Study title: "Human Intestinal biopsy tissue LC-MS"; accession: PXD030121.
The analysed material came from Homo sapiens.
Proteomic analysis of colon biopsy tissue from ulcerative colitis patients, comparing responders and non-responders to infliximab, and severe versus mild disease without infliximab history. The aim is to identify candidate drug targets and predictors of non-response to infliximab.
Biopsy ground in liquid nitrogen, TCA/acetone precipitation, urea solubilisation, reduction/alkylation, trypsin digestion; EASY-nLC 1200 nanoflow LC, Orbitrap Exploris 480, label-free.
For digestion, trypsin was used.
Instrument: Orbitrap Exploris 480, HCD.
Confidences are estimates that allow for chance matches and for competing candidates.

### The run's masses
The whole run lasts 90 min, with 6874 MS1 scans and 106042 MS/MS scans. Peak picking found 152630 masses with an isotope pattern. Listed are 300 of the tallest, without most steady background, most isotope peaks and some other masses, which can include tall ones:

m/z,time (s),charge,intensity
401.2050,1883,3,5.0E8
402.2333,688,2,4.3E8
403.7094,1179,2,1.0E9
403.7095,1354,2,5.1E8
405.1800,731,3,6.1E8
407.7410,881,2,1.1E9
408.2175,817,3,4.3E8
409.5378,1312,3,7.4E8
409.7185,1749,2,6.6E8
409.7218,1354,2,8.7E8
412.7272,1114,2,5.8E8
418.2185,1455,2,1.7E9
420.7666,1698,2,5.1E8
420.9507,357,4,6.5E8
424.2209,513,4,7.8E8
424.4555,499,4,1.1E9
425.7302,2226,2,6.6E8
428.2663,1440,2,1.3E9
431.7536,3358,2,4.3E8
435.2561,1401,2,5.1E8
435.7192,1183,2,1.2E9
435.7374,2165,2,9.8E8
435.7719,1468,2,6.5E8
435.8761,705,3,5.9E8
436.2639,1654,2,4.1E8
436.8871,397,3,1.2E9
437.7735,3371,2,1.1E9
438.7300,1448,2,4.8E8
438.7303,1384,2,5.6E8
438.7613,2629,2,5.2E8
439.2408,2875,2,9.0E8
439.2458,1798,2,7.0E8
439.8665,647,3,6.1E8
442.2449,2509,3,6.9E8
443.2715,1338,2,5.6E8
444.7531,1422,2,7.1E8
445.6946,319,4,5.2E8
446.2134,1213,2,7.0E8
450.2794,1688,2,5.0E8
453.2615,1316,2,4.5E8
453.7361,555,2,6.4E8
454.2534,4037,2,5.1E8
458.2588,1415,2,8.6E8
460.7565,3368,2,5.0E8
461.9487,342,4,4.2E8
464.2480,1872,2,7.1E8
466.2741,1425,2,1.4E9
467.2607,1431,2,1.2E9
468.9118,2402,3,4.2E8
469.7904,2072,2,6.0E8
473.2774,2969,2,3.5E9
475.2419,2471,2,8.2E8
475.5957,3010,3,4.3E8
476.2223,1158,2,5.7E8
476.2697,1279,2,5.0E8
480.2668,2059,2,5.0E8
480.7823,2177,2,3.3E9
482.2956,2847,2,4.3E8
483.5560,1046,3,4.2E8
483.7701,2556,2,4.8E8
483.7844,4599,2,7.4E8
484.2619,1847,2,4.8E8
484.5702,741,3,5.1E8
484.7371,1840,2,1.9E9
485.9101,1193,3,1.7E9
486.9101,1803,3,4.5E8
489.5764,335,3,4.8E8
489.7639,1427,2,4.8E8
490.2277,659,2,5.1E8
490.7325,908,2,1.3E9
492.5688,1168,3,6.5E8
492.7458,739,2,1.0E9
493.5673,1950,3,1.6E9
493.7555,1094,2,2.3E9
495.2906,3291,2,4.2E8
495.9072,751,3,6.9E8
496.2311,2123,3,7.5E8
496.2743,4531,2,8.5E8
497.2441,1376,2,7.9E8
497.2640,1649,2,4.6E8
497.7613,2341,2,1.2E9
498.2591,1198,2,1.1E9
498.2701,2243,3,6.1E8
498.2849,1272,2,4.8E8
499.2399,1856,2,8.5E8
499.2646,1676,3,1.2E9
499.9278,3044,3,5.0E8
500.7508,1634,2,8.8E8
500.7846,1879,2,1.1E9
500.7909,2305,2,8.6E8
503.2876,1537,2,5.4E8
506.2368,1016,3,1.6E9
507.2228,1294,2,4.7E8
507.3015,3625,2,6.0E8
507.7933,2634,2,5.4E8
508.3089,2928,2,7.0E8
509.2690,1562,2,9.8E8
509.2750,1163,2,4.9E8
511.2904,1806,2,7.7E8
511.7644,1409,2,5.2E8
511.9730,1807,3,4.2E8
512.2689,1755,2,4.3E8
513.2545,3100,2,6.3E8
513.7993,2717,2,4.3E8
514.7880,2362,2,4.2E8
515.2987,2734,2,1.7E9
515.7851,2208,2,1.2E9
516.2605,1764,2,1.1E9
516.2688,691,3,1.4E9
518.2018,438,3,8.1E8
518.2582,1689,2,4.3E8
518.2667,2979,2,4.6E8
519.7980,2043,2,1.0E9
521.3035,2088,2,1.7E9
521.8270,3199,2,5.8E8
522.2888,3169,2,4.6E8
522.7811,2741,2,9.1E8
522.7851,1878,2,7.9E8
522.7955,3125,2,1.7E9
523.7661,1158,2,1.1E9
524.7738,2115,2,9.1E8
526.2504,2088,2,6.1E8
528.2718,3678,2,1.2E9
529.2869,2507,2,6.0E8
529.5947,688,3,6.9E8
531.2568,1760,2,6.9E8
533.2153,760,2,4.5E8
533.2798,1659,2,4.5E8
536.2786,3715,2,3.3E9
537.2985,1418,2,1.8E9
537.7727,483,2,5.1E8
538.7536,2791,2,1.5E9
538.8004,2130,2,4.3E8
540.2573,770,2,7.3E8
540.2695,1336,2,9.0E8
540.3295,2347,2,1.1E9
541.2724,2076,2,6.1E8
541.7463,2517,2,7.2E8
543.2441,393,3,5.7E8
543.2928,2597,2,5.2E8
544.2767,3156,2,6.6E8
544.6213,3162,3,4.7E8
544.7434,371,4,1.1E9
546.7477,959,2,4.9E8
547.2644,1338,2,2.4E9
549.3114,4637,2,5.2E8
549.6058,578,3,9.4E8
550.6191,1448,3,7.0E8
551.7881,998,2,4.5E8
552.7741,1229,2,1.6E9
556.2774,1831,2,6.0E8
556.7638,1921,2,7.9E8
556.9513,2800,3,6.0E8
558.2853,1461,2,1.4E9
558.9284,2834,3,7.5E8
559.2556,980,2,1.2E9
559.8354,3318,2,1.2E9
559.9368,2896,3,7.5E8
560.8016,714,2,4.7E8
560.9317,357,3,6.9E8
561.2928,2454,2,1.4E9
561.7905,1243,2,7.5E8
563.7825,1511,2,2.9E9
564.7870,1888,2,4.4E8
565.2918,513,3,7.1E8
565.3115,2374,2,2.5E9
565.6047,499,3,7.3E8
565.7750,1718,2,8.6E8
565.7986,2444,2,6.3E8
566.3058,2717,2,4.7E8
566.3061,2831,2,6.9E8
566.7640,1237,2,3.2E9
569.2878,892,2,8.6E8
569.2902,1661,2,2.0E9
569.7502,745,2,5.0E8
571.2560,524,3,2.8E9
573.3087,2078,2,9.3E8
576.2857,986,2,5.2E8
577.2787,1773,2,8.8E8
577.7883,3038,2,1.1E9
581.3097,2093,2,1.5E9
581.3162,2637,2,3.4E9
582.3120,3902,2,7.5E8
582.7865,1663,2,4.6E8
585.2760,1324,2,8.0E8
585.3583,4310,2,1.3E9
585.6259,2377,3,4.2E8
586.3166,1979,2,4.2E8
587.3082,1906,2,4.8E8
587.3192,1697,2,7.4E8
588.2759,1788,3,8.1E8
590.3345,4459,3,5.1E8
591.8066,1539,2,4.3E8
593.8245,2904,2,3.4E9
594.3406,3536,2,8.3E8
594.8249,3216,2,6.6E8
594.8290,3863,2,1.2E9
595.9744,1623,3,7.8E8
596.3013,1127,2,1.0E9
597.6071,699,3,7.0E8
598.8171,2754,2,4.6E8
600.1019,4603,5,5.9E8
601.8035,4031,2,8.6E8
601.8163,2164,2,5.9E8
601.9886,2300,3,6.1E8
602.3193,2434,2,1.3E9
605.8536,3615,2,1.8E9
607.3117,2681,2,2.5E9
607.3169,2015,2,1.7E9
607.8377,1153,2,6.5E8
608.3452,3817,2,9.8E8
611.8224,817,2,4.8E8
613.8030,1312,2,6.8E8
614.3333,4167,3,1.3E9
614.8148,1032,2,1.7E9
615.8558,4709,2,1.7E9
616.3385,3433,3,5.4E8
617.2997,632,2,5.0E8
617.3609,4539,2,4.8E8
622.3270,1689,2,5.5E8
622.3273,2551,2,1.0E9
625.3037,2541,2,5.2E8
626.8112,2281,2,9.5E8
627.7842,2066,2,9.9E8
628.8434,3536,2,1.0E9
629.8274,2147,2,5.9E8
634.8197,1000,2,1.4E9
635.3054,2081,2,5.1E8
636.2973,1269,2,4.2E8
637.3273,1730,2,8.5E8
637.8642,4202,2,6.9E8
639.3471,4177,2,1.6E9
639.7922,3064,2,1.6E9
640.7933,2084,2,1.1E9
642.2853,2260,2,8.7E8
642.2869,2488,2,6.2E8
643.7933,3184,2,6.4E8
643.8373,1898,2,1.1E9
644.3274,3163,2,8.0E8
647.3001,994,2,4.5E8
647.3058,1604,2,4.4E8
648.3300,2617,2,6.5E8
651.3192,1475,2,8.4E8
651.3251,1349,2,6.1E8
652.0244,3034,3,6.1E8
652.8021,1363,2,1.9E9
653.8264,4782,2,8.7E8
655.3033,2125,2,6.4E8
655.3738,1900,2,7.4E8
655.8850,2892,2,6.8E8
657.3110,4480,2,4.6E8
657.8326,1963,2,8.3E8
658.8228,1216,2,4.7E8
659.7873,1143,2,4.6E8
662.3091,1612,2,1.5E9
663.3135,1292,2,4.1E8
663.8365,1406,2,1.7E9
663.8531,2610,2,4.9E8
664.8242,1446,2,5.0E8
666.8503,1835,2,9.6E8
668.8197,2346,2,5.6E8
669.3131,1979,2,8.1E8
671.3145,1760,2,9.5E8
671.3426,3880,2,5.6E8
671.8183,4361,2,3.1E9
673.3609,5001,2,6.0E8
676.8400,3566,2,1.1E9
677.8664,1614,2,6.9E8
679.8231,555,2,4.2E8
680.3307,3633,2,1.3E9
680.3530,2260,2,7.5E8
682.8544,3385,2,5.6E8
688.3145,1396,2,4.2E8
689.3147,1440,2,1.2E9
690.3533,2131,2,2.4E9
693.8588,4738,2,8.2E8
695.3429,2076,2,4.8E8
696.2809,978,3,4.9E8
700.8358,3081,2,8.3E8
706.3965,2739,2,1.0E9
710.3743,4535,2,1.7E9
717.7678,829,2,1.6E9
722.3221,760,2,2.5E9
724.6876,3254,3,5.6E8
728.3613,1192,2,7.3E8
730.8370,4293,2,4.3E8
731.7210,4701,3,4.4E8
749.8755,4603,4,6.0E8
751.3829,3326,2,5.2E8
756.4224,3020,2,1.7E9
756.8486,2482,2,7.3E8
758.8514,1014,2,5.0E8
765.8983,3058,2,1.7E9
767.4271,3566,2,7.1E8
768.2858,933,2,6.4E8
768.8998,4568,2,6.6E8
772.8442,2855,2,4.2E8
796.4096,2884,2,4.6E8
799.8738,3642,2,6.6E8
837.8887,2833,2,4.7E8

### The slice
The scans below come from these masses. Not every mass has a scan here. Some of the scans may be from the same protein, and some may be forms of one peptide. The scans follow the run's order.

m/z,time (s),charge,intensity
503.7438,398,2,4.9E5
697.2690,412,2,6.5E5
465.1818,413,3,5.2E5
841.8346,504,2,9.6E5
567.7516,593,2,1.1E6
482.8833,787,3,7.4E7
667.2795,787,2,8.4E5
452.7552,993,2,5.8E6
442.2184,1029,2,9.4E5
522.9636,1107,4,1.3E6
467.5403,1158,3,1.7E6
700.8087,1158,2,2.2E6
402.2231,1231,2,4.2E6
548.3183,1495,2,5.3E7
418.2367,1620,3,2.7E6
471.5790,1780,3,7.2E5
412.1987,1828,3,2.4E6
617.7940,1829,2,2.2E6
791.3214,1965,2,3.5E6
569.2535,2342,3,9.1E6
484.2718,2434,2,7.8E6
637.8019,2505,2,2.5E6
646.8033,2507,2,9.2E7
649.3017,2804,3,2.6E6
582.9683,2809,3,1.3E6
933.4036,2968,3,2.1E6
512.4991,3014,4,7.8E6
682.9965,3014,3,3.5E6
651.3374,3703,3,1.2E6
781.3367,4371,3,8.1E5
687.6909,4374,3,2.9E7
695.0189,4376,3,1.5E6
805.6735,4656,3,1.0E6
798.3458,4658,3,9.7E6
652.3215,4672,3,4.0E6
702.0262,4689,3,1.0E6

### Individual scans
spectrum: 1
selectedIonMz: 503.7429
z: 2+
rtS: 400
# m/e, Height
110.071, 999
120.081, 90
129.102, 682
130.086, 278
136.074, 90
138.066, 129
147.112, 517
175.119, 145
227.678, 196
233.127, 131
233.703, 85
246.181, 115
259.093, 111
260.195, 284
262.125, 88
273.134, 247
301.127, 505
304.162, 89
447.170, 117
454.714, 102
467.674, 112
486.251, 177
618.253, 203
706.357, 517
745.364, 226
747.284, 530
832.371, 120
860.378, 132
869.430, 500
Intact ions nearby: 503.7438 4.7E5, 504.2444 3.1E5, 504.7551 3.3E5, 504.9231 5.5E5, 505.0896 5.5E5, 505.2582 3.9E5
Explained peaks: 147.112 y(1); 260.195 y(2); 706.357 y(6); 869.430 y(7); 301.127 b(2); 618.253 b(5); 747.284 b(6); 860.378 b(7); 129.102 y(1)-H2O; 130.086 y(1)-NH3; 273.134 a(2); 259.093 internal-EE; 447.170 internal-STEE; 110.071 H immonium; 136.074 Y immonium
Likeliest peptide: HYSTEEIK, 0.99

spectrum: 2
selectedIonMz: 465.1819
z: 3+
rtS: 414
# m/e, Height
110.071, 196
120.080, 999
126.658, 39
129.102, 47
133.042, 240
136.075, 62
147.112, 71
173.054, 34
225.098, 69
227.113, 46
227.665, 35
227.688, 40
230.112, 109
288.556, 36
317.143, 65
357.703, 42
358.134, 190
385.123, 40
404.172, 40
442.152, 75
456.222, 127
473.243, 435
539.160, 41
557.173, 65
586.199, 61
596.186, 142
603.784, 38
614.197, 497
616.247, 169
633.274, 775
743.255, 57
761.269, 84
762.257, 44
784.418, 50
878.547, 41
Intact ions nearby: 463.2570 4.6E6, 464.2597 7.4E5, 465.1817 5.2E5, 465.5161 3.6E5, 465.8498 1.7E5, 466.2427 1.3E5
Explained peaks: 230.112 y(2); 473.243 y(4); 633.274 y(5); 317.143 y(5)(2+); 225.098 b(2); 385.123 b(3); 442.152 b(4); 557.173 b(5); 614.197 b(6); 761.269 b(7); 456.222 y(4)-NH3; 616.247 y(5)-NH3; 539.160 b(5)-H2O; 596.186 b(6)-H2O; 743.255 b(7)-H2O; 586.199 a(6); 173.054 internal-GD; 404.172 internal-C[Carbamidomethyl]SR; 110.071 H immonium; 120.080 F immonium; 133.042 C(cam) immonium
Likeliest peptide: HSC[Carbamidomethyl]GDGFC[Carbamidomethyl]SRPN, 0.99

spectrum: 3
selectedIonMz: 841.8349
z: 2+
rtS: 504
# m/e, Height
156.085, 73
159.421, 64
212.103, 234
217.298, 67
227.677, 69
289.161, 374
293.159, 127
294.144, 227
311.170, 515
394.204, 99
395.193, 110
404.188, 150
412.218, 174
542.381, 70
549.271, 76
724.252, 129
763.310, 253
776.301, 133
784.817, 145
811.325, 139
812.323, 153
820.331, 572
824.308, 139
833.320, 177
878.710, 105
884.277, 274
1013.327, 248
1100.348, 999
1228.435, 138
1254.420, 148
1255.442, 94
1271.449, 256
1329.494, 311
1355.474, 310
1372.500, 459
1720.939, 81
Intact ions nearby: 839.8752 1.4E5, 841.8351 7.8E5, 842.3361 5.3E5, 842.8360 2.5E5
Explained peaks: 289.161 y(3); 404.188 y(4); 724.252 y(6); 884.277 y(7); 1013.327 y(8); 1100.348 y(9); 1271.449 y(10); 1372.500 y(11); 784.817 y(13)(2+); 212.103 b(2); 311.170 b(3); 412.218 b(4); 1254.420 y(10)-NH3; 1355.474 y(11)-NH3; 776.301 y(13)-NH3(2+); 293.159 b(3)-H2O; 294.144 b(3)-NH3; 394.204 b(4)-H2O; 395.193 b(4)-NH3; 833.320 precursor-NH3(2+)
Likeliest peptide: NPVTK[Carbamyl]SEC[Carbamidomethyl]C[Carbamidomethyl]C[Carbamidomethyl]DGGR, 0.90

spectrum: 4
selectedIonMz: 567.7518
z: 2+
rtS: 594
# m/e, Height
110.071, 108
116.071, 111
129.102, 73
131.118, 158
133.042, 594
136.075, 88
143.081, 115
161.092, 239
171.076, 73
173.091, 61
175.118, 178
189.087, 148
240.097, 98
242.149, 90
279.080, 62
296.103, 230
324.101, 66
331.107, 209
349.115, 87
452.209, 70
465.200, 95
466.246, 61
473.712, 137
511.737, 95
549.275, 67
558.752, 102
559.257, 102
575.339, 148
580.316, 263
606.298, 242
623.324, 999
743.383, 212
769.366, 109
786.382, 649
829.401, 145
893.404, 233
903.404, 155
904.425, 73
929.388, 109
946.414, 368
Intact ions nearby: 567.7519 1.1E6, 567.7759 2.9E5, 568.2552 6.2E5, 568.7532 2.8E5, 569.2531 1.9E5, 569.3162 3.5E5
Explained peaks: 175.118 y(1); 623.324 y(5); 786.382 y(6); 946.414 y(7); 473.712 y(7)(2+); 189.087 b(2); 349.115 b(3); 549.275 y(4)-NH3; 606.298 y(5)-NH3; 769.366 y(6)-NH3; 929.388 y(7)-NH3; 465.200 y(7)-NH3(2+); 171.076 b(2)-H2O; 331.107 b(3)-H2O; 161.092 a(2); 558.752 precursor-H2O(2+); 296.103 internal-C[Carbamidomethyl]Y-CO; 324.101 internal-C[Carbamidomethyl]Y; 133.042 C(cam) immonium; 136.075 Y immonium; 559.257 precursor-H2O(2+) M+1
Likeliest peptide: STC[Carbamidomethyl]YGGYK[Carbamyl]R, 0.85

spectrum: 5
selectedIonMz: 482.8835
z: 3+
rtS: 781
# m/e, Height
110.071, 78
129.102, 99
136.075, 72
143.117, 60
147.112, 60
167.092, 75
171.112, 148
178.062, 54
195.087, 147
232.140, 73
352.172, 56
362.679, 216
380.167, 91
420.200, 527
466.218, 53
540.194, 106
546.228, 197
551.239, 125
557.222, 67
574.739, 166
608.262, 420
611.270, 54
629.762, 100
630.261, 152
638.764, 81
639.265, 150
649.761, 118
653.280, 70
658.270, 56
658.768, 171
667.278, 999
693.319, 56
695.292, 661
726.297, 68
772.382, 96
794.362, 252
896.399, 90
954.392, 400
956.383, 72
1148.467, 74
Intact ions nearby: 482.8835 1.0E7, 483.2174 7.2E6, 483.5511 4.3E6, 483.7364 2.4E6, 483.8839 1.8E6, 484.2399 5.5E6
Explained peaks: 232.140 y(2); 420.200 y(4); 551.239 y(5); 608.262 y(6); 695.292 y(7); 794.362 y(8); 954.392 y(9); 546.228 y(10)(2+); 1148.467 y(11); 574.739 y(11)(2+); 638.764 y(12)(2+); 667.278 y(13)(2+); 171.112 b(2); 653.280 b(6); 896.399 b(9); 629.762 y(12)-H2O(2+); 658.270 y(13)-H2O(2+); 658.768 y(13)-NH3(2+); 143.117 a(2); 167.092 internal-GH-CO; 195.087 internal-GH; 380.167 internal-GQGH; 110.071 H immonium; 630.261 y(12)-H2O(2+) M+1
Likeliest peptide: IGQGHC[Carbamidomethyl]VSGMGMGR, 0.99

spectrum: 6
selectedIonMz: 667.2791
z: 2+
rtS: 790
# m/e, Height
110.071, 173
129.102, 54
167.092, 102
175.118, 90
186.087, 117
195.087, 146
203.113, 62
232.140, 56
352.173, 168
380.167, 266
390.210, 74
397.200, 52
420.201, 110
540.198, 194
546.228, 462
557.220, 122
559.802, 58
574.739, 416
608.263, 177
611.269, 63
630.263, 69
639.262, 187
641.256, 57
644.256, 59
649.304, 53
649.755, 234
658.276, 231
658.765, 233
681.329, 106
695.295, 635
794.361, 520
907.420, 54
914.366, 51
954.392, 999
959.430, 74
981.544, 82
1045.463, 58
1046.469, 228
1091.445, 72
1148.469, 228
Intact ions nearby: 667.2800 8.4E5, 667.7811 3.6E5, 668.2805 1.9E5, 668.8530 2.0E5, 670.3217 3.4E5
Compared with scan 5, the neutral mass is about 113.09 Da lighter. The two peak together, so the shorter may have broken off the longer in the ion source. The peaks in common include scan 5's y(4), y(6), y(7), y(8), y(9), y(10)(2+), y(11) and y(11)(2+). Shifted by that mass: that scan's b(6) to 540.198 (b(5) here).
Explained peaks: 175.118 y(1); 232.140 y(2); 420.201 y(4); 608.263 y(6); 695.295 y(7); 794.361 y(8); 954.392 y(9); 1091.445 y(10); 546.228 y(10)(2+); 1148.469 y(11); 574.739 y(11)(2+); 186.087 b(2); 380.167 b(4); 540.198 b(5); 639.262 b(6); 914.366 b(9); 352.173 a(4); 611.269 a(6); 658.276 precursor-H2O(2+); 658.765 precursor-NH3(2+); 167.092 internal-GH-CO; 195.087 internal-GH; 110.071 H immonium
Likeliest peptide: GQGHC[Carbamidomethyl]VSGMGMGR, 0.99

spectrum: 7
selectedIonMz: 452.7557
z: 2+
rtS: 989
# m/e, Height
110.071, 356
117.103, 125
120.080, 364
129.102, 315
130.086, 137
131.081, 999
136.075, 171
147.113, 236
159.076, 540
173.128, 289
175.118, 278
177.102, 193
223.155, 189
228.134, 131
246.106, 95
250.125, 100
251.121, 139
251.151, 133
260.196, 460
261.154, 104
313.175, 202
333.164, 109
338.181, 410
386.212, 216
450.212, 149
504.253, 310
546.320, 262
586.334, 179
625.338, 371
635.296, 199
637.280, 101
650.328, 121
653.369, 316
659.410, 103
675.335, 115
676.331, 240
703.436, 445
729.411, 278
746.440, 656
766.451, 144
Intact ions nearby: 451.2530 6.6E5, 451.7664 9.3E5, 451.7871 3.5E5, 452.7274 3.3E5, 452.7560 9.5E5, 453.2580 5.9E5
Explained peaks: 147.113 y(1); 260.196 y(2); 546.320 y(4); 659.410 y(5); 746.440 y(6); 159.076 b(2); 246.106 b(3); 129.102 y(1)-H2O; 130.086 y(1)-NH3; 729.411 y(6)-NH3; 131.081 a(2)
Likeliest peptide: SASIK[Carbamyl]DIK, 0.90

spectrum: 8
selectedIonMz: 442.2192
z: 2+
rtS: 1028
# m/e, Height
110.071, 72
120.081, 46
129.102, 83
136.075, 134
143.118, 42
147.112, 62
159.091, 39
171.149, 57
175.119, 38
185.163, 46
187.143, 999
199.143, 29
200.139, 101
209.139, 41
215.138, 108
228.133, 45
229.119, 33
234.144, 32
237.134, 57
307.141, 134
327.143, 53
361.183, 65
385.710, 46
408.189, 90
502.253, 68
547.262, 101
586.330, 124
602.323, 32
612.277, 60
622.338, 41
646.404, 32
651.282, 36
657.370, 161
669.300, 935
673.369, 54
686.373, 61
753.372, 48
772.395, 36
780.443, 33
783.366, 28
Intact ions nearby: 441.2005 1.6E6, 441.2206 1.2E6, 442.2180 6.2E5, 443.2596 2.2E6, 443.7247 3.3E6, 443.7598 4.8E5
Explained peaks: 147.112 y(1); 307.141 y(2); 408.189 y(3); 612.277 y(5); 669.300 y(6); 215.138 b(2); 129.102 y(1)-H2O; 187.143 a(2); 228.133 internal-IGG; 120.081 F immonium
Likeliest peptide: TIGGFTC[Carbamidomethyl]K, 0.75; or TLGGFTC[Carbamidomethyl]K, 0.25
The sequence fits with Ile and with Leu.

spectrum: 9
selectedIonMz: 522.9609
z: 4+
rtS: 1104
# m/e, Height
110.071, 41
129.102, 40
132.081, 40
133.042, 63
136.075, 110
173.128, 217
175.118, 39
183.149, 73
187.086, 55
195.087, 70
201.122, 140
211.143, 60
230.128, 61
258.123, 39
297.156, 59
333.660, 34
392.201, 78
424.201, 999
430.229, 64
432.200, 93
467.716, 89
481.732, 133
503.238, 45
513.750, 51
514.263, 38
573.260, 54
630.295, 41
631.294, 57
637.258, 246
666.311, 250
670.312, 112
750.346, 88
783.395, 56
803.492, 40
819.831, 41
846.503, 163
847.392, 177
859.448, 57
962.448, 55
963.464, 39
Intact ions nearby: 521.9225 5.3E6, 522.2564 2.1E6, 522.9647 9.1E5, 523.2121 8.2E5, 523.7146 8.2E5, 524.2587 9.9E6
Explained peaks: 175.118 y(1); 432.200 y(3); 666.311 y(5); 333.660 y(5)(2+); 481.732 y(8)(2+); 258.123 b(2); 230.128 a(2); 110.071 H immonium; 133.042 C(cam) immonium
Likeliest peptide: AWGHPC[Carbamidomethyl]E[Dehydrated]M[Oxidation]C[Carbamidomethyl]PAQPHPC[Carbamidomethyl]R, 0.25; or AWGHP[Oxidation]C[Carbamidomethyl]E[Dehydrated]MC[Carbamidomethyl]PAQPHPC[Carbamidomethyl]R, 0.10
Positional isomers that this scan does not fully resolve.

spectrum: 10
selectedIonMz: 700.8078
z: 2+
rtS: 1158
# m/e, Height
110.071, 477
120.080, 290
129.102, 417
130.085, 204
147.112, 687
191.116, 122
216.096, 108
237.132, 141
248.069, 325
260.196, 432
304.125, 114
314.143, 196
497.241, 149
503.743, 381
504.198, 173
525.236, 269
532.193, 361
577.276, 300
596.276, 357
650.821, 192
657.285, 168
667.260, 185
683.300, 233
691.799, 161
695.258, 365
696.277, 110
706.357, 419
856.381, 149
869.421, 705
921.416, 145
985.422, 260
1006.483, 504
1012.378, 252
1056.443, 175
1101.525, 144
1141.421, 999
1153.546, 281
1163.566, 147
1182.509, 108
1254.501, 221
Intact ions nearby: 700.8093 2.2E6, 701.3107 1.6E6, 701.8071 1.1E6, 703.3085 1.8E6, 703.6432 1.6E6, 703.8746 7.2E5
Against scan 1, the neutral mass is about 394.13 Da heavier. Recurring here: scan 1's y(1), y(2), y(6) and y(7). Shifted by that mass: scan 1's b(2) to 695.258 (b(5) here), b(5) to 1012.378 (b(8) here), b(6) to 1141.421 (b(9) here), b(7) to 1254.501 (b(10) here).
Explained peaks: 147.112 y(1); 260.196 y(2); 706.357 y(6); 869.421 y(7); 1006.483 y(8); 503.743 y(8)(2+); 1153.546 y(9); 577.276 y(9)(2+); 657.285 y(10)(2+); 248.069 b(2); 532.193 b(4); 695.258 b(5); 1012.378 b(8); 1141.421 b(9); 1254.501 b(10); 129.102 y(1)-H2O; 130.085 y(1)-NH3; 504.198 a(4); 667.260 a(5); 691.799 precursor-H2O(2+); 110.071 H immonium; 120.080 F immonium
Likeliest peptide: SC[Carbamidomethyl]FHYSTEEIK, 0.99

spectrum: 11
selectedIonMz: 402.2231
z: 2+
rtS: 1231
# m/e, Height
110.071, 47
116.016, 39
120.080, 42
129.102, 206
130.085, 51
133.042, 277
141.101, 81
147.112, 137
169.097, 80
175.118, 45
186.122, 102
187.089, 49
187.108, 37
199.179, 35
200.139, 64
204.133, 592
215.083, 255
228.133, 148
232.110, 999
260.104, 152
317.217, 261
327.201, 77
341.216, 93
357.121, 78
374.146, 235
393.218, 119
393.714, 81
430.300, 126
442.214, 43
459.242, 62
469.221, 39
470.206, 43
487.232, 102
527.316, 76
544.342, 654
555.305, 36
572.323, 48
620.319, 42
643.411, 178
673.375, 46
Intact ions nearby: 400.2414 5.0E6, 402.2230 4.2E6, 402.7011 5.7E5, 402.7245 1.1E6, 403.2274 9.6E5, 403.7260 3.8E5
Explained peaks: 147.112 y(1); 204.133 y(2); 317.217 y(3); 430.300 y(4); 544.342 y(5); 643.411 y(6); 260.104 b(2); 374.146 b(3); 487.232 b(4); 129.102 y(1)-H2O; 130.085 y(1)-NH3; 186.122 y(2)-H2O; 187.108 y(2)-NH3; 527.316 y(5)-NH3; 357.121 b(3)-NH3; 469.221 b(4)-H2O; 470.206 b(4)-NH3; 133.042 a(1); 232.110 a(2); 393.218 precursor-H2O(2+); 393.714 precursor-NH3(2+); 200.139 internal-NL-CO; 228.133 internal-NL; 327.201 internal-VNL; 341.216 internal-NLI
Likeliest peptide: C[Carbamidomethyl]VNLIGK, 0.99

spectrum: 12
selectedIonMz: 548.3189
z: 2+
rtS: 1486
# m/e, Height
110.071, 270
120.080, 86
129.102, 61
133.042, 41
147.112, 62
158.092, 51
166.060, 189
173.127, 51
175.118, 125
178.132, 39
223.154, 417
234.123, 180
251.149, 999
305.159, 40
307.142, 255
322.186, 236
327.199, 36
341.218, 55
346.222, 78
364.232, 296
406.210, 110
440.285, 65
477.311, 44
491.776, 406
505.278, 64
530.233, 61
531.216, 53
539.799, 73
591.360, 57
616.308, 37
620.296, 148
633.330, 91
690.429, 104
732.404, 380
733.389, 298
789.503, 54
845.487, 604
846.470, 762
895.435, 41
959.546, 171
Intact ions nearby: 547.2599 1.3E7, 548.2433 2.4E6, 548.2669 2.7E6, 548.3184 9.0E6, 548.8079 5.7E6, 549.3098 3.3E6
Explained peaks: 147.112 y(1); 307.142 y(2); 406.210 y(3); 505.278 y(4); 633.330 y(5); 732.404 y(6); 845.487 y(7); 491.776 y(8)(2+); 251.149 b(2); 364.232 b(3); 591.360 b(5); 690.429 b(6); 129.102 y(1)-H2O; 616.308 y(5)-NH3; 346.222 b(3)-H2O; 223.154 a(2); 539.799 precursor-NH3(2+); 327.199 internal-VQV; 341.218 internal-IVQ; 440.285 internal-IVQV; 110.071 H immonium; 133.042 C(cam) immonium
Likeliest peptide: LHIVQVVC[Carbamidomethyl]K, 0.99

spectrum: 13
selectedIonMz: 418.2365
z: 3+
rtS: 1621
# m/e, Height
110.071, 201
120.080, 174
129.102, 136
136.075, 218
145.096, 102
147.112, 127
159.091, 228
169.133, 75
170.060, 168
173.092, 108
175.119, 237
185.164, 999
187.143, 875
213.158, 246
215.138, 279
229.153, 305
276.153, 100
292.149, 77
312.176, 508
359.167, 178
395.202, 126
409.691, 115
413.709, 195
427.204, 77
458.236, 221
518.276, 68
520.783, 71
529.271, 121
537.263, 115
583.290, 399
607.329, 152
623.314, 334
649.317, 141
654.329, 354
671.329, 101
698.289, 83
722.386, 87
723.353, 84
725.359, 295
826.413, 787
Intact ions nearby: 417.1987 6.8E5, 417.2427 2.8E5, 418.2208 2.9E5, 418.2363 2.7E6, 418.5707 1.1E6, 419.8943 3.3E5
Explained peaks: 175.119 y(1); 312.176 y(2); 427.204 y(3); 583.290 y(5); 292.149 y(5)(2+); 654.329 y(6); 725.359 y(7); 826.413 y(8); 413.709 y(8)(2+); 520.783 y(10)(2+); 213.158 b(2); 185.164 a(2); 145.096 internal-TA-CO; 173.092 internal-TA; 187.143 internal-TI-CO; 215.138 internal-TI; 110.071 H immonium
Likeliest peptide: LVTITAAGVDHR, 0.99

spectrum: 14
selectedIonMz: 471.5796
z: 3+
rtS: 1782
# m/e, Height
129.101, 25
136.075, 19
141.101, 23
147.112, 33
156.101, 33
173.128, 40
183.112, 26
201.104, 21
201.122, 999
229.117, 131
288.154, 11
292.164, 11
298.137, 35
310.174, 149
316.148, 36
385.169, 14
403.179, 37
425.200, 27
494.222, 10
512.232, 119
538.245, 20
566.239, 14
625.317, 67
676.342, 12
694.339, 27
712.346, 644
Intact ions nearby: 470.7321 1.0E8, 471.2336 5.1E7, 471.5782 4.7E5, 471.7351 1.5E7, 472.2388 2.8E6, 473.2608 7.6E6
Explained peaks: none made
Likeliest peptide: no peptide assigned

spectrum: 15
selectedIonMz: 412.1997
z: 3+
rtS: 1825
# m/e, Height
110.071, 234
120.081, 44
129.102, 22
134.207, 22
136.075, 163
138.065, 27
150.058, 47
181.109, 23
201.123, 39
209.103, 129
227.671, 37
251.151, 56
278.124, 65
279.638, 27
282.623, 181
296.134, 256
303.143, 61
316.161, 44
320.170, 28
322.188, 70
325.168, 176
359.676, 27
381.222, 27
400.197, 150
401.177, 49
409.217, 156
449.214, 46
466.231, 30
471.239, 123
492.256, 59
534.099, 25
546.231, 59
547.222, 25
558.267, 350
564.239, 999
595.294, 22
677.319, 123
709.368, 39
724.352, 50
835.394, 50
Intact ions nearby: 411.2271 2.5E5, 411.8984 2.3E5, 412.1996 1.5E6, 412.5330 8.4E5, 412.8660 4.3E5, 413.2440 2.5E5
Explained peaks: 150.058 y(1); 400.197 y(3); 471.239 y(4); 558.267 y(5); 279.638 y(5)(2+); 320.170 b(2); 449.214 b(3); 564.239 b(4); 282.623 b(4)(2+); 677.319 b(5); 835.394 b(7); 303.143 b(2)-NH3; 546.231 b(4)-H2O; 547.222 b(4)-NH3; 181.109 internal-AH-CO; 201.123 internal-LS; 209.103 internal-AH; 251.151 internal-HL; 278.124 internal-SAH-H2O; 296.134 internal-SAH; 322.188 internal-AHL; 401.177 internal-RED; 409.217 internal-LSAH; 110.071 H immonium; 136.075 Y immonium
Likeliest peptide: YREDLSAHLM, 0.99

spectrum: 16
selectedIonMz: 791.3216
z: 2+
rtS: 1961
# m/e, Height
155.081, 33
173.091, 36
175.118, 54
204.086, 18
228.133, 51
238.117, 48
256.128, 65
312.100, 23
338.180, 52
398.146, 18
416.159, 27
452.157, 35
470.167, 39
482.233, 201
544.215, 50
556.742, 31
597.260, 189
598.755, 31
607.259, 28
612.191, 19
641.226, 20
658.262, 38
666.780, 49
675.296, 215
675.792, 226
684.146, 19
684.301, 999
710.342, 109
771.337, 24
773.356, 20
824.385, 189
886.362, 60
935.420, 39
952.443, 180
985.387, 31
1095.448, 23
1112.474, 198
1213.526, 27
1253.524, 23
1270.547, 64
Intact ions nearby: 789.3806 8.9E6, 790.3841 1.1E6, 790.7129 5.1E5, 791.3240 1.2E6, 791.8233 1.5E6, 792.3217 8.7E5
Explained peaks: 175.118 y(1); 338.180 y(2); 482.233 y(4); 597.260 y(5); 710.342 y(6); 824.385 y(7); 952.443 y(8); 1112.474 y(9); 556.742 y(9)(2+); 1213.526 y(10); 607.259 y(10)(2+); 1270.547 y(11); 684.301 y(12)(2+); 312.100 b(3); 470.167 b(5); 985.387 b(9); 935.420 y(8)-NH3; 1095.448 y(9)-NH3; 598.755 y(10)-NH3(2+); 1253.524 y(11)-NH3; 675.296 y(12)-H2O(2+); 675.792 y(12)-NH3(2+); 452.157 b(5)-H2O; 612.191 b(6)-H2O; 155.081 internal-PG; 228.133 internal-NL; 238.117 internal-PGT-H2O; 256.128 internal-PGT; 416.159 internal-PGTC[Carbamidomethyl]; 544.215 internal-PGTC[Carbamidomethyl]Q; 658.262 internal-PGTC[Carbamidomethyl]QN
Likeliest peptide: C[Pyro-carbamidomethyl]APGTC[Carbamidomethyl]QNLDGSYR, 0.75

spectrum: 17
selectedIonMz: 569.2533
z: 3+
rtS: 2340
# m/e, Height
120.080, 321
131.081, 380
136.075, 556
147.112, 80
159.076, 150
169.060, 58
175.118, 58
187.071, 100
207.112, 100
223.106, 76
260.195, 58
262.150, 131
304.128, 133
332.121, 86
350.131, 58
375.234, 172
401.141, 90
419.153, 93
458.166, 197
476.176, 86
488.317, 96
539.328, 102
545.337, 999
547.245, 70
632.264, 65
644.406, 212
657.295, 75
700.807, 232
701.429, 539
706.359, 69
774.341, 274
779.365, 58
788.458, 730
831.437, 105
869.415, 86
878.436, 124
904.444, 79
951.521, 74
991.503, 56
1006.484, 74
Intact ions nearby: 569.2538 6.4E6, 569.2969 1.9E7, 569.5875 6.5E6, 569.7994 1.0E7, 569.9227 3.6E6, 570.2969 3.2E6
Relative to scan 10, the neutral mass is about 305.14 Da heavier. Recurring here: scan 10's y(1), y(2), y(6), y(7), y(8) and y(10)(2+).
Explained peaks: 147.112 y(1); 260.195 y(2); 706.359 y(6); 869.415 y(7); 1006.484 y(8); 657.295 y(10)(2+); 700.807 y(11)(2+); 774.341 y(12)(2+); 159.076 b(2); 131.081 a(2); 120.080 F immonium; 136.075 Y immonium
Likeliest peptide: SAFSC[Carbamidomethyl]FHYSTEEIK, 0.99

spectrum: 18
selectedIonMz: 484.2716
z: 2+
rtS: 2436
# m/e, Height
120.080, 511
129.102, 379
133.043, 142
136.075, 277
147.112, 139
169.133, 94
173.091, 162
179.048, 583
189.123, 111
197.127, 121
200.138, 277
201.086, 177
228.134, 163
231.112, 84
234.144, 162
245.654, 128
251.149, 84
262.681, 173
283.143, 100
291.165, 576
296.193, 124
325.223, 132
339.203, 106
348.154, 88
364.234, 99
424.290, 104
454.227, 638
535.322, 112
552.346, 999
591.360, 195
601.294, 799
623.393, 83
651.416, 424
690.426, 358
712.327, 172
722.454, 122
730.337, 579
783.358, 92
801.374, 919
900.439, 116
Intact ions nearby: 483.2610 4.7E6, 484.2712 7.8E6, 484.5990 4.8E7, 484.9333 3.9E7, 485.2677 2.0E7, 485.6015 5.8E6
Relative to scan 12, this peptide measures about 128.09 Da lighter. The peaks in common include that scan's b(2), b(3), b(5) and b(6). Shifted by that mass: scan 12's y(2) to 179.048 (y(1) here).
Explained peaks: 179.048 y(1); 251.149 b(2); 364.234 b(3); 591.360 b(5); 690.426 b(6); 133.043 C(cam) immonium
Likeliest peptide: LHIVQVVC[Carbamidomethyl], 0.70

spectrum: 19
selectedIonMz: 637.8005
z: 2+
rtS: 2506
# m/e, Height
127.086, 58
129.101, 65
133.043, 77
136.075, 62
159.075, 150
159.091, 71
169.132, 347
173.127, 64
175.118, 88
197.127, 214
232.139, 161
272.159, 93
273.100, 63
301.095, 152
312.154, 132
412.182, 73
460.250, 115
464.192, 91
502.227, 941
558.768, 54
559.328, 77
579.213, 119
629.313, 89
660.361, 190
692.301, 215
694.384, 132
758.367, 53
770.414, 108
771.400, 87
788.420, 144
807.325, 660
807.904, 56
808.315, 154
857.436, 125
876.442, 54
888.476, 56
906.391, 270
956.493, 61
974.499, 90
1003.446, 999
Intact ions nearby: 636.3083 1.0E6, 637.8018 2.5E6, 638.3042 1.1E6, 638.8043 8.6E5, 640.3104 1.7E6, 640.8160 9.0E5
Explained peaks: 175.118 y(1); 232.139 y(2); 460.250 y(4); 660.361 y(6); 788.420 y(7); 974.499 y(8); 301.095 b(3); 770.414 y(7)-H2O; 771.400 y(7)-NH3; 956.493 y(8)-H2O; 558.768 y(9)-H2O(2+); 273.100 a(3); 133.043 C(cam) immonium; 159.091 W immonium
Likeliest peptide: GT[Dehydrated]C[Carbamidomethyl]WQTVIDGR, 0.55

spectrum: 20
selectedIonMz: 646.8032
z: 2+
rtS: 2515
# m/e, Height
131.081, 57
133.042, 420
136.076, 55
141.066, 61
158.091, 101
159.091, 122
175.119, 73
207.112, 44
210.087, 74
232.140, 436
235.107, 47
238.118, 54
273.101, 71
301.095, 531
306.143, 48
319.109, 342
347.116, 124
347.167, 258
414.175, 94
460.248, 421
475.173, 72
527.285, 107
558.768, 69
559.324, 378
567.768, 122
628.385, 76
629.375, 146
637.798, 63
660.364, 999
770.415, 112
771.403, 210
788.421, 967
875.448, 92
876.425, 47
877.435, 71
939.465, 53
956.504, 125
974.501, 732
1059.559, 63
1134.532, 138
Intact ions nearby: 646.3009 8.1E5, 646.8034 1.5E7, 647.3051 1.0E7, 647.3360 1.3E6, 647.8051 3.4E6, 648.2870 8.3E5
Explained peaks: 175.119 y(1); 232.140 y(2); 347.167 y(3); 460.248 y(4); 559.324 y(5); 660.364 y(6); 788.421 y(7); 974.501 y(8); 1134.532 y(9); 567.768 y(9)(2+); 319.109 b(3); 158.091 y(1)-NH3; 770.415 y(7)-H2O; 771.403 y(7)-NH3; 558.768 y(9)-H2O(2+); 141.066 b(2)-H2O; 301.095 b(3)-H2O; 131.081 a(2); 637.798 precursor-H2O(2+); 347.116 internal-C[Carbamidomethyl]W; 475.173 internal-C[Carbamidomethyl]WQ; 133.042 C(cam) immonium; 159.091 W immonium
Likeliest peptide: GTC[Carbamidomethyl]WQTVIDGR, 0.99

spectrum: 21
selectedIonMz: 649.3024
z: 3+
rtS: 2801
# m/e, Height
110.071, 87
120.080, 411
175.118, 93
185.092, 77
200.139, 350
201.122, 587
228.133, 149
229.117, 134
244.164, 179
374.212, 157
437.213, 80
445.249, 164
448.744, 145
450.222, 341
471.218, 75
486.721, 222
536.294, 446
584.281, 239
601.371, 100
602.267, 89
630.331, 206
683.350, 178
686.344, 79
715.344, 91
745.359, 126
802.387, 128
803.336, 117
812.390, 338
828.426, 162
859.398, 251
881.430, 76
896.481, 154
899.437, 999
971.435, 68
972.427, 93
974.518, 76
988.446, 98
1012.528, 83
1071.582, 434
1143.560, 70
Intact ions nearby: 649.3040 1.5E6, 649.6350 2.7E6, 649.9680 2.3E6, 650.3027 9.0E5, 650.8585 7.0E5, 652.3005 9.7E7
Explained peaks: 602.267 y(5); 715.344 y(6); 802.387 y(7); 899.437 y(8); 450.222 y(8)(2+); 1012.528 y(9); 1143.560 y(10); 859.398 y(14)(2+); 229.117 b(2); 803.336 b(6); 881.430 y(8)-H2O; 201.122 a(2); 110.071 H immonium
Likeliest peptide: DINEC[Carbamidomethyl]K[Carbamyl]MIPSLC[Carbamidomethyl]THGK, 0.40

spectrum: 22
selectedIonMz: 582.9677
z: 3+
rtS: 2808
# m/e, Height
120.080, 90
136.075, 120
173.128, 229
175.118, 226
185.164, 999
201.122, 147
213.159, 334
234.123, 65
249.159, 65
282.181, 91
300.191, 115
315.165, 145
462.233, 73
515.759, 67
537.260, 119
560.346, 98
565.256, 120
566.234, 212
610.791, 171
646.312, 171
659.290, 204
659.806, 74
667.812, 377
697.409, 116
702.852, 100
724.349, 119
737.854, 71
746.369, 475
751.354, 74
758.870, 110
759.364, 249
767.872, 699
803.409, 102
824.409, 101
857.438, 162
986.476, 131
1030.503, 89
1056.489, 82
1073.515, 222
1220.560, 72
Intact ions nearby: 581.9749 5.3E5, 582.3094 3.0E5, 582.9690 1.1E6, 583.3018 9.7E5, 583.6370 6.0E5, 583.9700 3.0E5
Explained peaks: 175.118 y(1); 560.346 y(4); 697.409 y(5); 857.438 y(6); 986.476 y(7); 1073.515 y(8); 537.260 y(8)(2+); 1220.560 y(9); 610.791 y(9)(2+); 667.812 y(10)(2+); 724.349 y(11)(2+); 767.872 y(12)(2+); 824.409 y(13)(2+); 213.159 b(2); 300.191 b(3); 1056.489 y(8)-NH3; 659.290 y(10)-NH3(2+); 758.870 y(12)-H2O(2+); 759.364 y(12)-NH3(2+); 282.181 b(3)-H2O; 185.164 a(2); 173.128 internal-LS-CO; 201.122 internal-LS; 315.165 internal-SLN; 462.233 internal-SLNF; 120.080 F immonium
Likeliest peptide: VLSLNFSEC[Carbamidomethyl]HTK[Carbamyl]IR, 0.85

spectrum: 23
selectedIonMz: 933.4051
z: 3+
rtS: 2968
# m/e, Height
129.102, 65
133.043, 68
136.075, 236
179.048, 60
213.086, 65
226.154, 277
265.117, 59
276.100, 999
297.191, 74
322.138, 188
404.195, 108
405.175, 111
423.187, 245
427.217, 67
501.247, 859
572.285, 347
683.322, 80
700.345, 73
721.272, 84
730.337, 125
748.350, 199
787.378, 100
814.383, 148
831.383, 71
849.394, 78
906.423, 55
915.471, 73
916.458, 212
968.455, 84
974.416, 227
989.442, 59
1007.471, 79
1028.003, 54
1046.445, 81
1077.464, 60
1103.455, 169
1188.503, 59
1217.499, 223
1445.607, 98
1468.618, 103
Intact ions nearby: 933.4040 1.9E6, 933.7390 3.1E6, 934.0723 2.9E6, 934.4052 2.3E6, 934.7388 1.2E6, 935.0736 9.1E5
Explained peaks: 179.048 y(1); 276.100 y(2); 404.195 y(3); 501.247 y(4); 572.285 y(5); 700.345 y(6); 814.383 y(7); 974.416 y(8); 1103.455 y(9); 1217.499 y(10); 1445.607 y(12); 1188.503 y(21)(2+); 322.138 b(3); 423.187 b(4); 748.350 b(7); 849.394 b(8); 906.423 b(9); 1007.471 b(10); 1468.618 b(14); 683.322 y(6)-NH3; 405.175 b(4)-H2O; 730.337 b(7)-H2O; 831.383 b(8)-H2O; 989.442 b(10)-H2O; 213.086 internal-PD; 226.154 internal-PK; 265.117 internal-YT; 297.191 internal-APK; 427.217 internal-TPDI; 133.043 C(cam) immonium; 136.075 Y immonium
Likeliest peptide: TGYTPDITGTSC[Carbamidomethyl]VDLNEC[Carbamidomethyl]NQAPKPC[Carbamidomethyl], 0.99

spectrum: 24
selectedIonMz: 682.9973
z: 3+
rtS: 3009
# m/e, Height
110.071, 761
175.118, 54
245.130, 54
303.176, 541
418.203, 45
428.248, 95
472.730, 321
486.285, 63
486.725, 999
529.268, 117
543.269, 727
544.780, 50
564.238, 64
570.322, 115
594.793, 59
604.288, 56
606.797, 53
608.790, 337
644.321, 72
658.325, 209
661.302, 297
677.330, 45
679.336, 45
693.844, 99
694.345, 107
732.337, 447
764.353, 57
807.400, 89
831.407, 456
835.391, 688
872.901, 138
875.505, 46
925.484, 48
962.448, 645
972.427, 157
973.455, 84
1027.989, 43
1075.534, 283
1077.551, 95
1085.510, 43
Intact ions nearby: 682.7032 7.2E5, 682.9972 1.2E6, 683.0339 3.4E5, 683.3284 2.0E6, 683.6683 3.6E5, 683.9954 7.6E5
Against scan 15, this peptide measures about 812.39 Da heavier. Recurring here: that scan's b(4), b(5) and b(7). Moved by the same mass: scan 15's y(1) to 962.448 (y(8) here).
Explained peaks: 175.118 y(1); 303.176 y(2); 418.203 y(3); 604.288 y(4); 661.302 y(5); 732.337 y(6); 831.407 y(7); 962.448 y(8); 1075.534 y(9); 606.797 y(10)(2+); 564.238 b(4); 677.330 b(5); 764.353 b(6); 835.391 b(7); 486.725 b(8)(2+); 543.269 b(9)(2+); 608.790 b(10)(2+); 658.325 b(11)(2+); 693.844 b(12)(2+); 872.901 b(15)(2+); 529.268 y(9)-H2O(2+); 807.400 a(7); 245.130 internal-LM; 110.071 H immonium; 694.345 b(12)(2+) M+1
Likeliest peptide: YREDLSAHLMVAGWDQR, 0.99

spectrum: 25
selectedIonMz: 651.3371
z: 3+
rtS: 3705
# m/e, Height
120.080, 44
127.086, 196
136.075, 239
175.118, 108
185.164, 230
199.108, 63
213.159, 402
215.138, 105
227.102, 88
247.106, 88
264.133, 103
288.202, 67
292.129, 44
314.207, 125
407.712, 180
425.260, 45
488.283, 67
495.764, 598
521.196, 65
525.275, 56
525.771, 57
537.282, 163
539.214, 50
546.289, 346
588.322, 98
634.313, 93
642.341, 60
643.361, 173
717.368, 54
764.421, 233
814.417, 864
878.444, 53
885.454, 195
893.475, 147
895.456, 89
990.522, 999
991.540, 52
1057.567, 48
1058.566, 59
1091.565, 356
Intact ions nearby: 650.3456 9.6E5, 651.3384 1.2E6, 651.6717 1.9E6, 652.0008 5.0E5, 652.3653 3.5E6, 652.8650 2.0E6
Explained peaks: 175.118 y(1); 425.260 y(3); 588.322 y(4); 717.368 y(5); 814.417 y(6); 407.712 y(6)(2+); 885.454 y(7); 642.341 y(10)(2+); 292.129 b(2); 539.214 b(4)-NH3; 878.444 b(7)-H2O; 525.275 b(8)-H2O(2+); 264.133 a(2); 136.075 Y immonium
Likeliest peptide: QYYTLLNK[Carbamyl]APEYLHR, 0.85

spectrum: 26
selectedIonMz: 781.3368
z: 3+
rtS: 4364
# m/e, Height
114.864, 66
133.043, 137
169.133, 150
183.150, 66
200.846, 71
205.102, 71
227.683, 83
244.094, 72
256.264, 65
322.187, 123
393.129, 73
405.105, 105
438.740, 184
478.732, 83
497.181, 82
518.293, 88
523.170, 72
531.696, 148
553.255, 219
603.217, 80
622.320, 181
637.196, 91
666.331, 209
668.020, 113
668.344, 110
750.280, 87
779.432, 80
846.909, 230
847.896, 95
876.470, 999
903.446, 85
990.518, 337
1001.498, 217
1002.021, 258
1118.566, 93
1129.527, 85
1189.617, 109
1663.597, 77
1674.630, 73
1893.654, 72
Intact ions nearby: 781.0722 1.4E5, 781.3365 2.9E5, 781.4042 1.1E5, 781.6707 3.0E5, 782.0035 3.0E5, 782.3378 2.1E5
Explained peaks: 322.187 y(2); 553.255 y(4); 666.331 y(5); 779.432 y(6); 876.470 y(7); 438.740 y(7)(2+); 990.518 y(8); 1118.566 y(9); 1189.617 y(10); 393.129 b(3); 637.196 b(5); 750.280 b(6); 205.102 a(2); 244.094 internal-NE; 405.105 internal-C[Carbamidomethyl]ED; 133.043 C(cam) immonium
Likeliest peptide: MTC[Carbamidomethyl]EDINEC[Carbamidomethyl]AQNPLLC[Carbamidomethyl]AFR, 0.99

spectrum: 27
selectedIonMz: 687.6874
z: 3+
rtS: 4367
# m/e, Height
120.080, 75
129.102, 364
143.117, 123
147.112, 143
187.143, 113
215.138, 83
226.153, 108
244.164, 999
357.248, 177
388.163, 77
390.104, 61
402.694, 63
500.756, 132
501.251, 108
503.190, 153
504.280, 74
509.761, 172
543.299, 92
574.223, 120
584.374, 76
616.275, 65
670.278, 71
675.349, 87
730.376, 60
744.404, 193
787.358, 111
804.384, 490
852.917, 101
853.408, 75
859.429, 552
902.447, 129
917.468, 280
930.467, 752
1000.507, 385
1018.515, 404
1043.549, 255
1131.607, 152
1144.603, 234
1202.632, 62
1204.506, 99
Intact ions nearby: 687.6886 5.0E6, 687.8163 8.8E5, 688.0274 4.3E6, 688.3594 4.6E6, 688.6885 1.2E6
Explained peaks: 147.112 y(1); 244.164 y(2); 357.248 y(3); 584.374 y(5); 744.404 y(6); 859.429 y(7); 930.467 y(8); 1043.549 y(9); 1144.603 y(10); 504.280 b(4); 675.349 b(6); 804.384 b(7); 402.694 b(7)(2+); 917.468 b(8); 1018.515 b(9); 509.761 b(9)(2+); 1131.607 b(10); 1202.632 b(11); 852.917 b(15)(2+); 129.102 y(1)-H2O; 226.153 y(2)-H2O; 787.358 b(7)-NH3; 1000.507 b(9)-H2O; 500.756 b(9)-H2O(2+); 501.251 b(9)-NH3(2+); 187.143 internal-LT-CO; 215.138 internal-LT; 388.163 internal-C[Carbamidomethyl]NL; 390.104 internal-DC[Carbamidomethyl]N; 503.190 internal-DC[Carbamidomethyl]NL; 120.080 F immonium
Likeliest peptide: KFLDGNELTLADC[Carbamidomethyl]NLLPK, 0.90

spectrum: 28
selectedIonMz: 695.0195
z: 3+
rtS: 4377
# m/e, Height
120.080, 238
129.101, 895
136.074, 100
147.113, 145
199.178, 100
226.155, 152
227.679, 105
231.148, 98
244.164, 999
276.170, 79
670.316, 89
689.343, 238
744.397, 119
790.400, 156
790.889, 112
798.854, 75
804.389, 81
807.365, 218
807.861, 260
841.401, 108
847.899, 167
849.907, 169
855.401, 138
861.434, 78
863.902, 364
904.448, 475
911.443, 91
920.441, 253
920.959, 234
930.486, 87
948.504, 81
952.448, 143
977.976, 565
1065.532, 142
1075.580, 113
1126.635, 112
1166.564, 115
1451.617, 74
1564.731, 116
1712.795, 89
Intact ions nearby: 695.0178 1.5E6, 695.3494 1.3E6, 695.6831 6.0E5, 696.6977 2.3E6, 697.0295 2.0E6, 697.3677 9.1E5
Relative to scan 27, the neutral mass is about 22.00 Da heavier. The peaks in common include that scan's b(7), y(1), y(2) and y(6). Moved by the same mass, divided by the ion's charge: that scan's b(15)(2+) to 863.902, y(8) to 952.448, y(9) to 1065.532.
Explained peaks: 147.113 y(1); 244.164 y(2); 744.397 y(6); 952.448 y(8); 1065.532 y(9); 1166.564 y(10); 790.400 y(14)(2+); 847.899 y(15)(2+); 904.448 y(16)(2+); 977.976 y(17)(2+); 276.170 b(2); 804.389 b(7); 670.316 b(12)(2+); 807.365 b(14)(2+); 863.902 b(15)(2+); 920.441 b(16)(2+); 129.101 y(1)-H2O; 226.155 y(2)-H2O; 798.854 b(14)-NH3(2+); 855.401 b(15)-NH3(2+); 911.443 b(16)-H2O(2+); 689.343 precursor-NH3(3+); 120.080 F immonium; 807.861 b(14)(2+) M+1
Likeliest peptide: KFLDGNELTLADC[Carbamidomethyl]NLLPK and a sodium ion in place of a proton (+21.982 Da), position not fixed by the fragments, 0.90

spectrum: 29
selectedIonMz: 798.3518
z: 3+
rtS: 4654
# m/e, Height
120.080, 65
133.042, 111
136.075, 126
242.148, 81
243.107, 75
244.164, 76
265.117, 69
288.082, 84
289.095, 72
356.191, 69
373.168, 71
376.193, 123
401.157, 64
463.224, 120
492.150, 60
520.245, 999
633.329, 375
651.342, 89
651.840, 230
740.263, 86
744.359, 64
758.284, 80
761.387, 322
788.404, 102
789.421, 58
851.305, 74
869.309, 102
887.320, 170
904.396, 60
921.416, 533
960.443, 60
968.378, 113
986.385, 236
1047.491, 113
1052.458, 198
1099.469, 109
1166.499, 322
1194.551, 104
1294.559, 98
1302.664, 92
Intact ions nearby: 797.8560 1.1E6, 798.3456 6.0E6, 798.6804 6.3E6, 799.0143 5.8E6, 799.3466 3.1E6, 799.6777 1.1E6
Explained peaks: 376.193 y(3); 463.224 y(4); 520.245 y(5); 633.329 y(6); 761.387 y(7); 921.416 y(8); 1052.458 y(9); 1166.499 y(10); 1294.559 y(11); 758.284 b(6); 887.320 b(7); 986.385 b(8); 1099.469 b(9); 744.359 y(7)-NH3; 904.396 y(8)-NH3; 492.150 b(4)-H2O; 740.263 b(6)-H2O; 869.309 b(7)-H2O; 968.378 b(8)-H2O; 242.148 internal-LQ; 243.107 internal-QN; 289.095 internal-C[Carbamidomethyl]Q; 356.191 internal-LQN; 120.080 F immonium; 133.042 C(cam) immonium; 136.075 Y immonium
Likeliest peptide: EGYC[Carbamidomethyl]FTEVLQNMC[Carbamidomethyl]QIGSSNR, 0.90

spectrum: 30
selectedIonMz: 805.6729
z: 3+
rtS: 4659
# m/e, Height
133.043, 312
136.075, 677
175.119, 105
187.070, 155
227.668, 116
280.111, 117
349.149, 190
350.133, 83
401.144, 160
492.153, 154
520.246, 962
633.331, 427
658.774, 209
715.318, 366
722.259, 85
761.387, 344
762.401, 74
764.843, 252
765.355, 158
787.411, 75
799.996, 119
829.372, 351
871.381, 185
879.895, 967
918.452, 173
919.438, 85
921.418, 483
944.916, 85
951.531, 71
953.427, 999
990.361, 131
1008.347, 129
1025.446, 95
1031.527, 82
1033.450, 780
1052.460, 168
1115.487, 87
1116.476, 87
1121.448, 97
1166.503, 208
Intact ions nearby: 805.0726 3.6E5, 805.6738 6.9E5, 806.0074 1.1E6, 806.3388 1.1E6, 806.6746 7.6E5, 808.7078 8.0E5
Explained peaks: none made
Likeliest peptide: not identified

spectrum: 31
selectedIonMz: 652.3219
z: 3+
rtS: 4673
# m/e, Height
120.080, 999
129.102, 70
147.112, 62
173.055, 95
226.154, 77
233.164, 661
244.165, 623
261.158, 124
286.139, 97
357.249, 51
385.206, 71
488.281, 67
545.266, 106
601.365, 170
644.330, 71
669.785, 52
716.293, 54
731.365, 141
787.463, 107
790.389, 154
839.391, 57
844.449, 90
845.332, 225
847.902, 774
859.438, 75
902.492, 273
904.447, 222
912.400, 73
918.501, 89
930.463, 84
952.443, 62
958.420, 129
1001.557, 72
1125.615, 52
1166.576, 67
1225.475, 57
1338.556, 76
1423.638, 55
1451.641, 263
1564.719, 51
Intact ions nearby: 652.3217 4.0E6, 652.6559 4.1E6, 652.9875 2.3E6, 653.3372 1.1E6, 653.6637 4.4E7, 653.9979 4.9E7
Explained peaks: none made
Likeliest peptide: unknown

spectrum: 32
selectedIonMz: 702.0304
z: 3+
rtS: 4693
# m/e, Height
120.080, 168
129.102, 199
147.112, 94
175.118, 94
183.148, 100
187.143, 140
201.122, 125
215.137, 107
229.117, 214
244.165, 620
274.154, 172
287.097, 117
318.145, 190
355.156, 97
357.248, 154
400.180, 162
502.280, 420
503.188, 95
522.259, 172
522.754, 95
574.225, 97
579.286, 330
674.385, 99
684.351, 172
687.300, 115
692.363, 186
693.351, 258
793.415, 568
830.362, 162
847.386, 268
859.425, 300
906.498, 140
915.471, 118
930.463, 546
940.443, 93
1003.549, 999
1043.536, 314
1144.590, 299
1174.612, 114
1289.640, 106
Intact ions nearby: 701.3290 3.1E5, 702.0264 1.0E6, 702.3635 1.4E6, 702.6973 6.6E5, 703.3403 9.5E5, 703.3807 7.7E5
Explained peaks: 147.112 y(1); 244.165 y(2); 357.248 y(3); 859.425 y(7); 930.463 y(8); 1043.536 y(9); 1144.590 y(10); 847.386 b(7); 1174.612 b(10); 129.102 y(1)-H2O; 830.362 b(7)-NH3; 522.259 b(9)-H2O(2+); 522.754 b(9)-NH3(2+); 579.286 b(10)-NH3(2+); 187.143 internal-LT-CO; 201.122 internal-LD-CO; 215.137 internal-LT; 229.117 internal-LD; 287.097 internal-DGN; 400.180 internal-LDGN; 503.188 internal-DC[Carbamidomethyl]NL; 120.080 F immonium
Likeliest peptide: K[Carbamyl]FLDGNELTLADC[Carbamidomethyl]NLLPK, 0.40

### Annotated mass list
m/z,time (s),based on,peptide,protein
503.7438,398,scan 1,HYSTEEIK,CHCHD4
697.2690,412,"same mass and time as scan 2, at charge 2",HSC[Carbamidomethyl]GDGFC[Carbamidomethyl]SRPN,FBN1
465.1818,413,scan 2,HSC[Carbamidomethyl]GDGFC[Carbamidomethyl]SRPN,FBN1
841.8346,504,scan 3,NPVTK[Carbamyl]SEC[Carbamidomethyl]C[Carbamidomethyl]C[Carbamidomethyl]DGGR,FBN1
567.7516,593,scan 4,STC[Carbamidomethyl]YGGYK[Carbamyl]R,FBN1
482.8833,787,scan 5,IGQGHC[Carbamidomethyl]VSGMGMGR,FBN1
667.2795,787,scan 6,GQGHC[Carbamidomethyl]VSGMGMGR,FBN1
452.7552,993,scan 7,SASIK[Carbamyl]DIK,DNAJB11
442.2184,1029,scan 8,TIGGFTC[Carbamidomethyl]K (I or L uncertain),FBN1 (or a close relative)
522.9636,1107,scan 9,AWGHPC[Carbamidomethyl]E[Dehydrated]M[Oxidation]C[Carbamidomethyl]PAQPHPC[Carbamidomethyl]R (only a guess),"FBN1, if the peptide is right"
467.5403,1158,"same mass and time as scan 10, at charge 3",SC[Carbamidomethyl]FHYSTEEIK,CHCHD4
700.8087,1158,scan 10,SC[Carbamidomethyl]FHYSTEEIK,CHCHD4
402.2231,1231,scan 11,C[Carbamidomethyl]VNLIGK,FBN1
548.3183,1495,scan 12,LHIVQVVC[Carbamidomethyl]K,CLIC1
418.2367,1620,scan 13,LVTITAAGVDHR,PSMB9
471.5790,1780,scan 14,unknown,-
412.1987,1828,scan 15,YREDLSAHLM,PSMB9
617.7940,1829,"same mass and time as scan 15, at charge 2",YREDLSAHLM,PSMB9
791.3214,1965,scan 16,C[Pyro-carbamidomethyl]APGTC[Carbamidomethyl]QNLDGSYR (uncertain),"FBN1, if the peptide is right"
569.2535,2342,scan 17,SAFSC[Carbamidomethyl]FHYSTEEIK,CHCHD4
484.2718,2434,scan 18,LHIVQVVC[Carbamidomethyl] (uncertain),"CLIC1, if the peptide is right"
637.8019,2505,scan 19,GT[Dehydrated]C[Carbamidomethyl]WQTVIDGR (uncertain),"FBN1, if the peptide is right"
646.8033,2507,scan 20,GTC[Carbamidomethyl]WQTVIDGR,FBN1
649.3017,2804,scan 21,DINEC[Carbamidomethyl]K[Carbamyl]MIPSLC[Carbamidomethyl]THGK (only a guess),"FBN1, if the peptide is right"
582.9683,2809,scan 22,VLSLNFSEC[Carbamidomethyl]HTK[Carbamyl]IR,G3BP2
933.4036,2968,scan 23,TGYTPDITGTSC[Carbamidomethyl]VDLNEC[Carbamidomethyl]NQAPKPC[Carbamidomethyl],FBN1
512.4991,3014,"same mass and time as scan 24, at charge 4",YREDLSAHLMVAGWDQR,PSMB9
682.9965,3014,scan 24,YREDLSAHLMVAGWDQR,PSMB9
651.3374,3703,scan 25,QYYTLLNK[Carbamyl]APEYLHR,G3BP2
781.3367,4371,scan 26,MTC[Carbamidomethyl]EDINEC[Carbamidomethyl]AQNPLLC[Carbamidomethyl]AFR,FBN1
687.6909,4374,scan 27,KFLDGNELTLADC[Carbamidomethyl]NLLPK,CLIC1
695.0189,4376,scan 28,KFLDGNELTLADC[Carbamidomethyl]NLLPK + a sodium ion in place of a proton (+21.982 Da) (site open),CLIC1
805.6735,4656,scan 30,unknown,-
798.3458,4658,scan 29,EGYC[Carbamidomethyl]FTEVLQNMC[Carbamidomethyl]QIGSSNR,FBN1
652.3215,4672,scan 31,unknown,-
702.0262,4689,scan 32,K[Carbamyl]FLDGNELTLADC[Carbamidomethyl]NLLPK (only a guess),"CLIC1, if the peptide is right"

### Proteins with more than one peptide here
- Scans 1, 10 and 17: 3 peptides of Mitochondrial intermembrane space import and assembly protein 40 (CHCHD4, Q8N4Q1). These scans cover residues 70-83 of its 142 residues.
- Scans 2, 3, 4, 5, 6, 8, 11, 20, 23, 26 and 29: 11 peptides of Fibrillin-1 (FBN1, P35555). These scans cover residues 87-98, 659-667, 851-861, 1171-1177, 2202-2220, 2336-2369, 2431-2455, 2503-2510 and 2681-2694 of its 2871 residues. 1 of the peptides could also come from a close relative. Scans 9, 16, 19 and 21 may belong here too.
- Scans 12, 27 and 28: 2 peptides of Chloride intracellular channel protein 1 (CLIC1, O00299). These scans cover residues 166-192 of its 241 residues. Scans 18 and 32 may belong here too.
- Scans 13, 15 and 24: 3 peptides of Proteasome subunit beta type-9 (PSMB9, P28065). These scans cover residues 110-126 and 195-206 of its 219 residues.
- Scans 22 and 25: 2 peptides of Ras GTPase-activating protein-binding protein 2 (G3BP2, Q9UN86). These scans cover residues 18-32 and 65-78 of its 482 residues.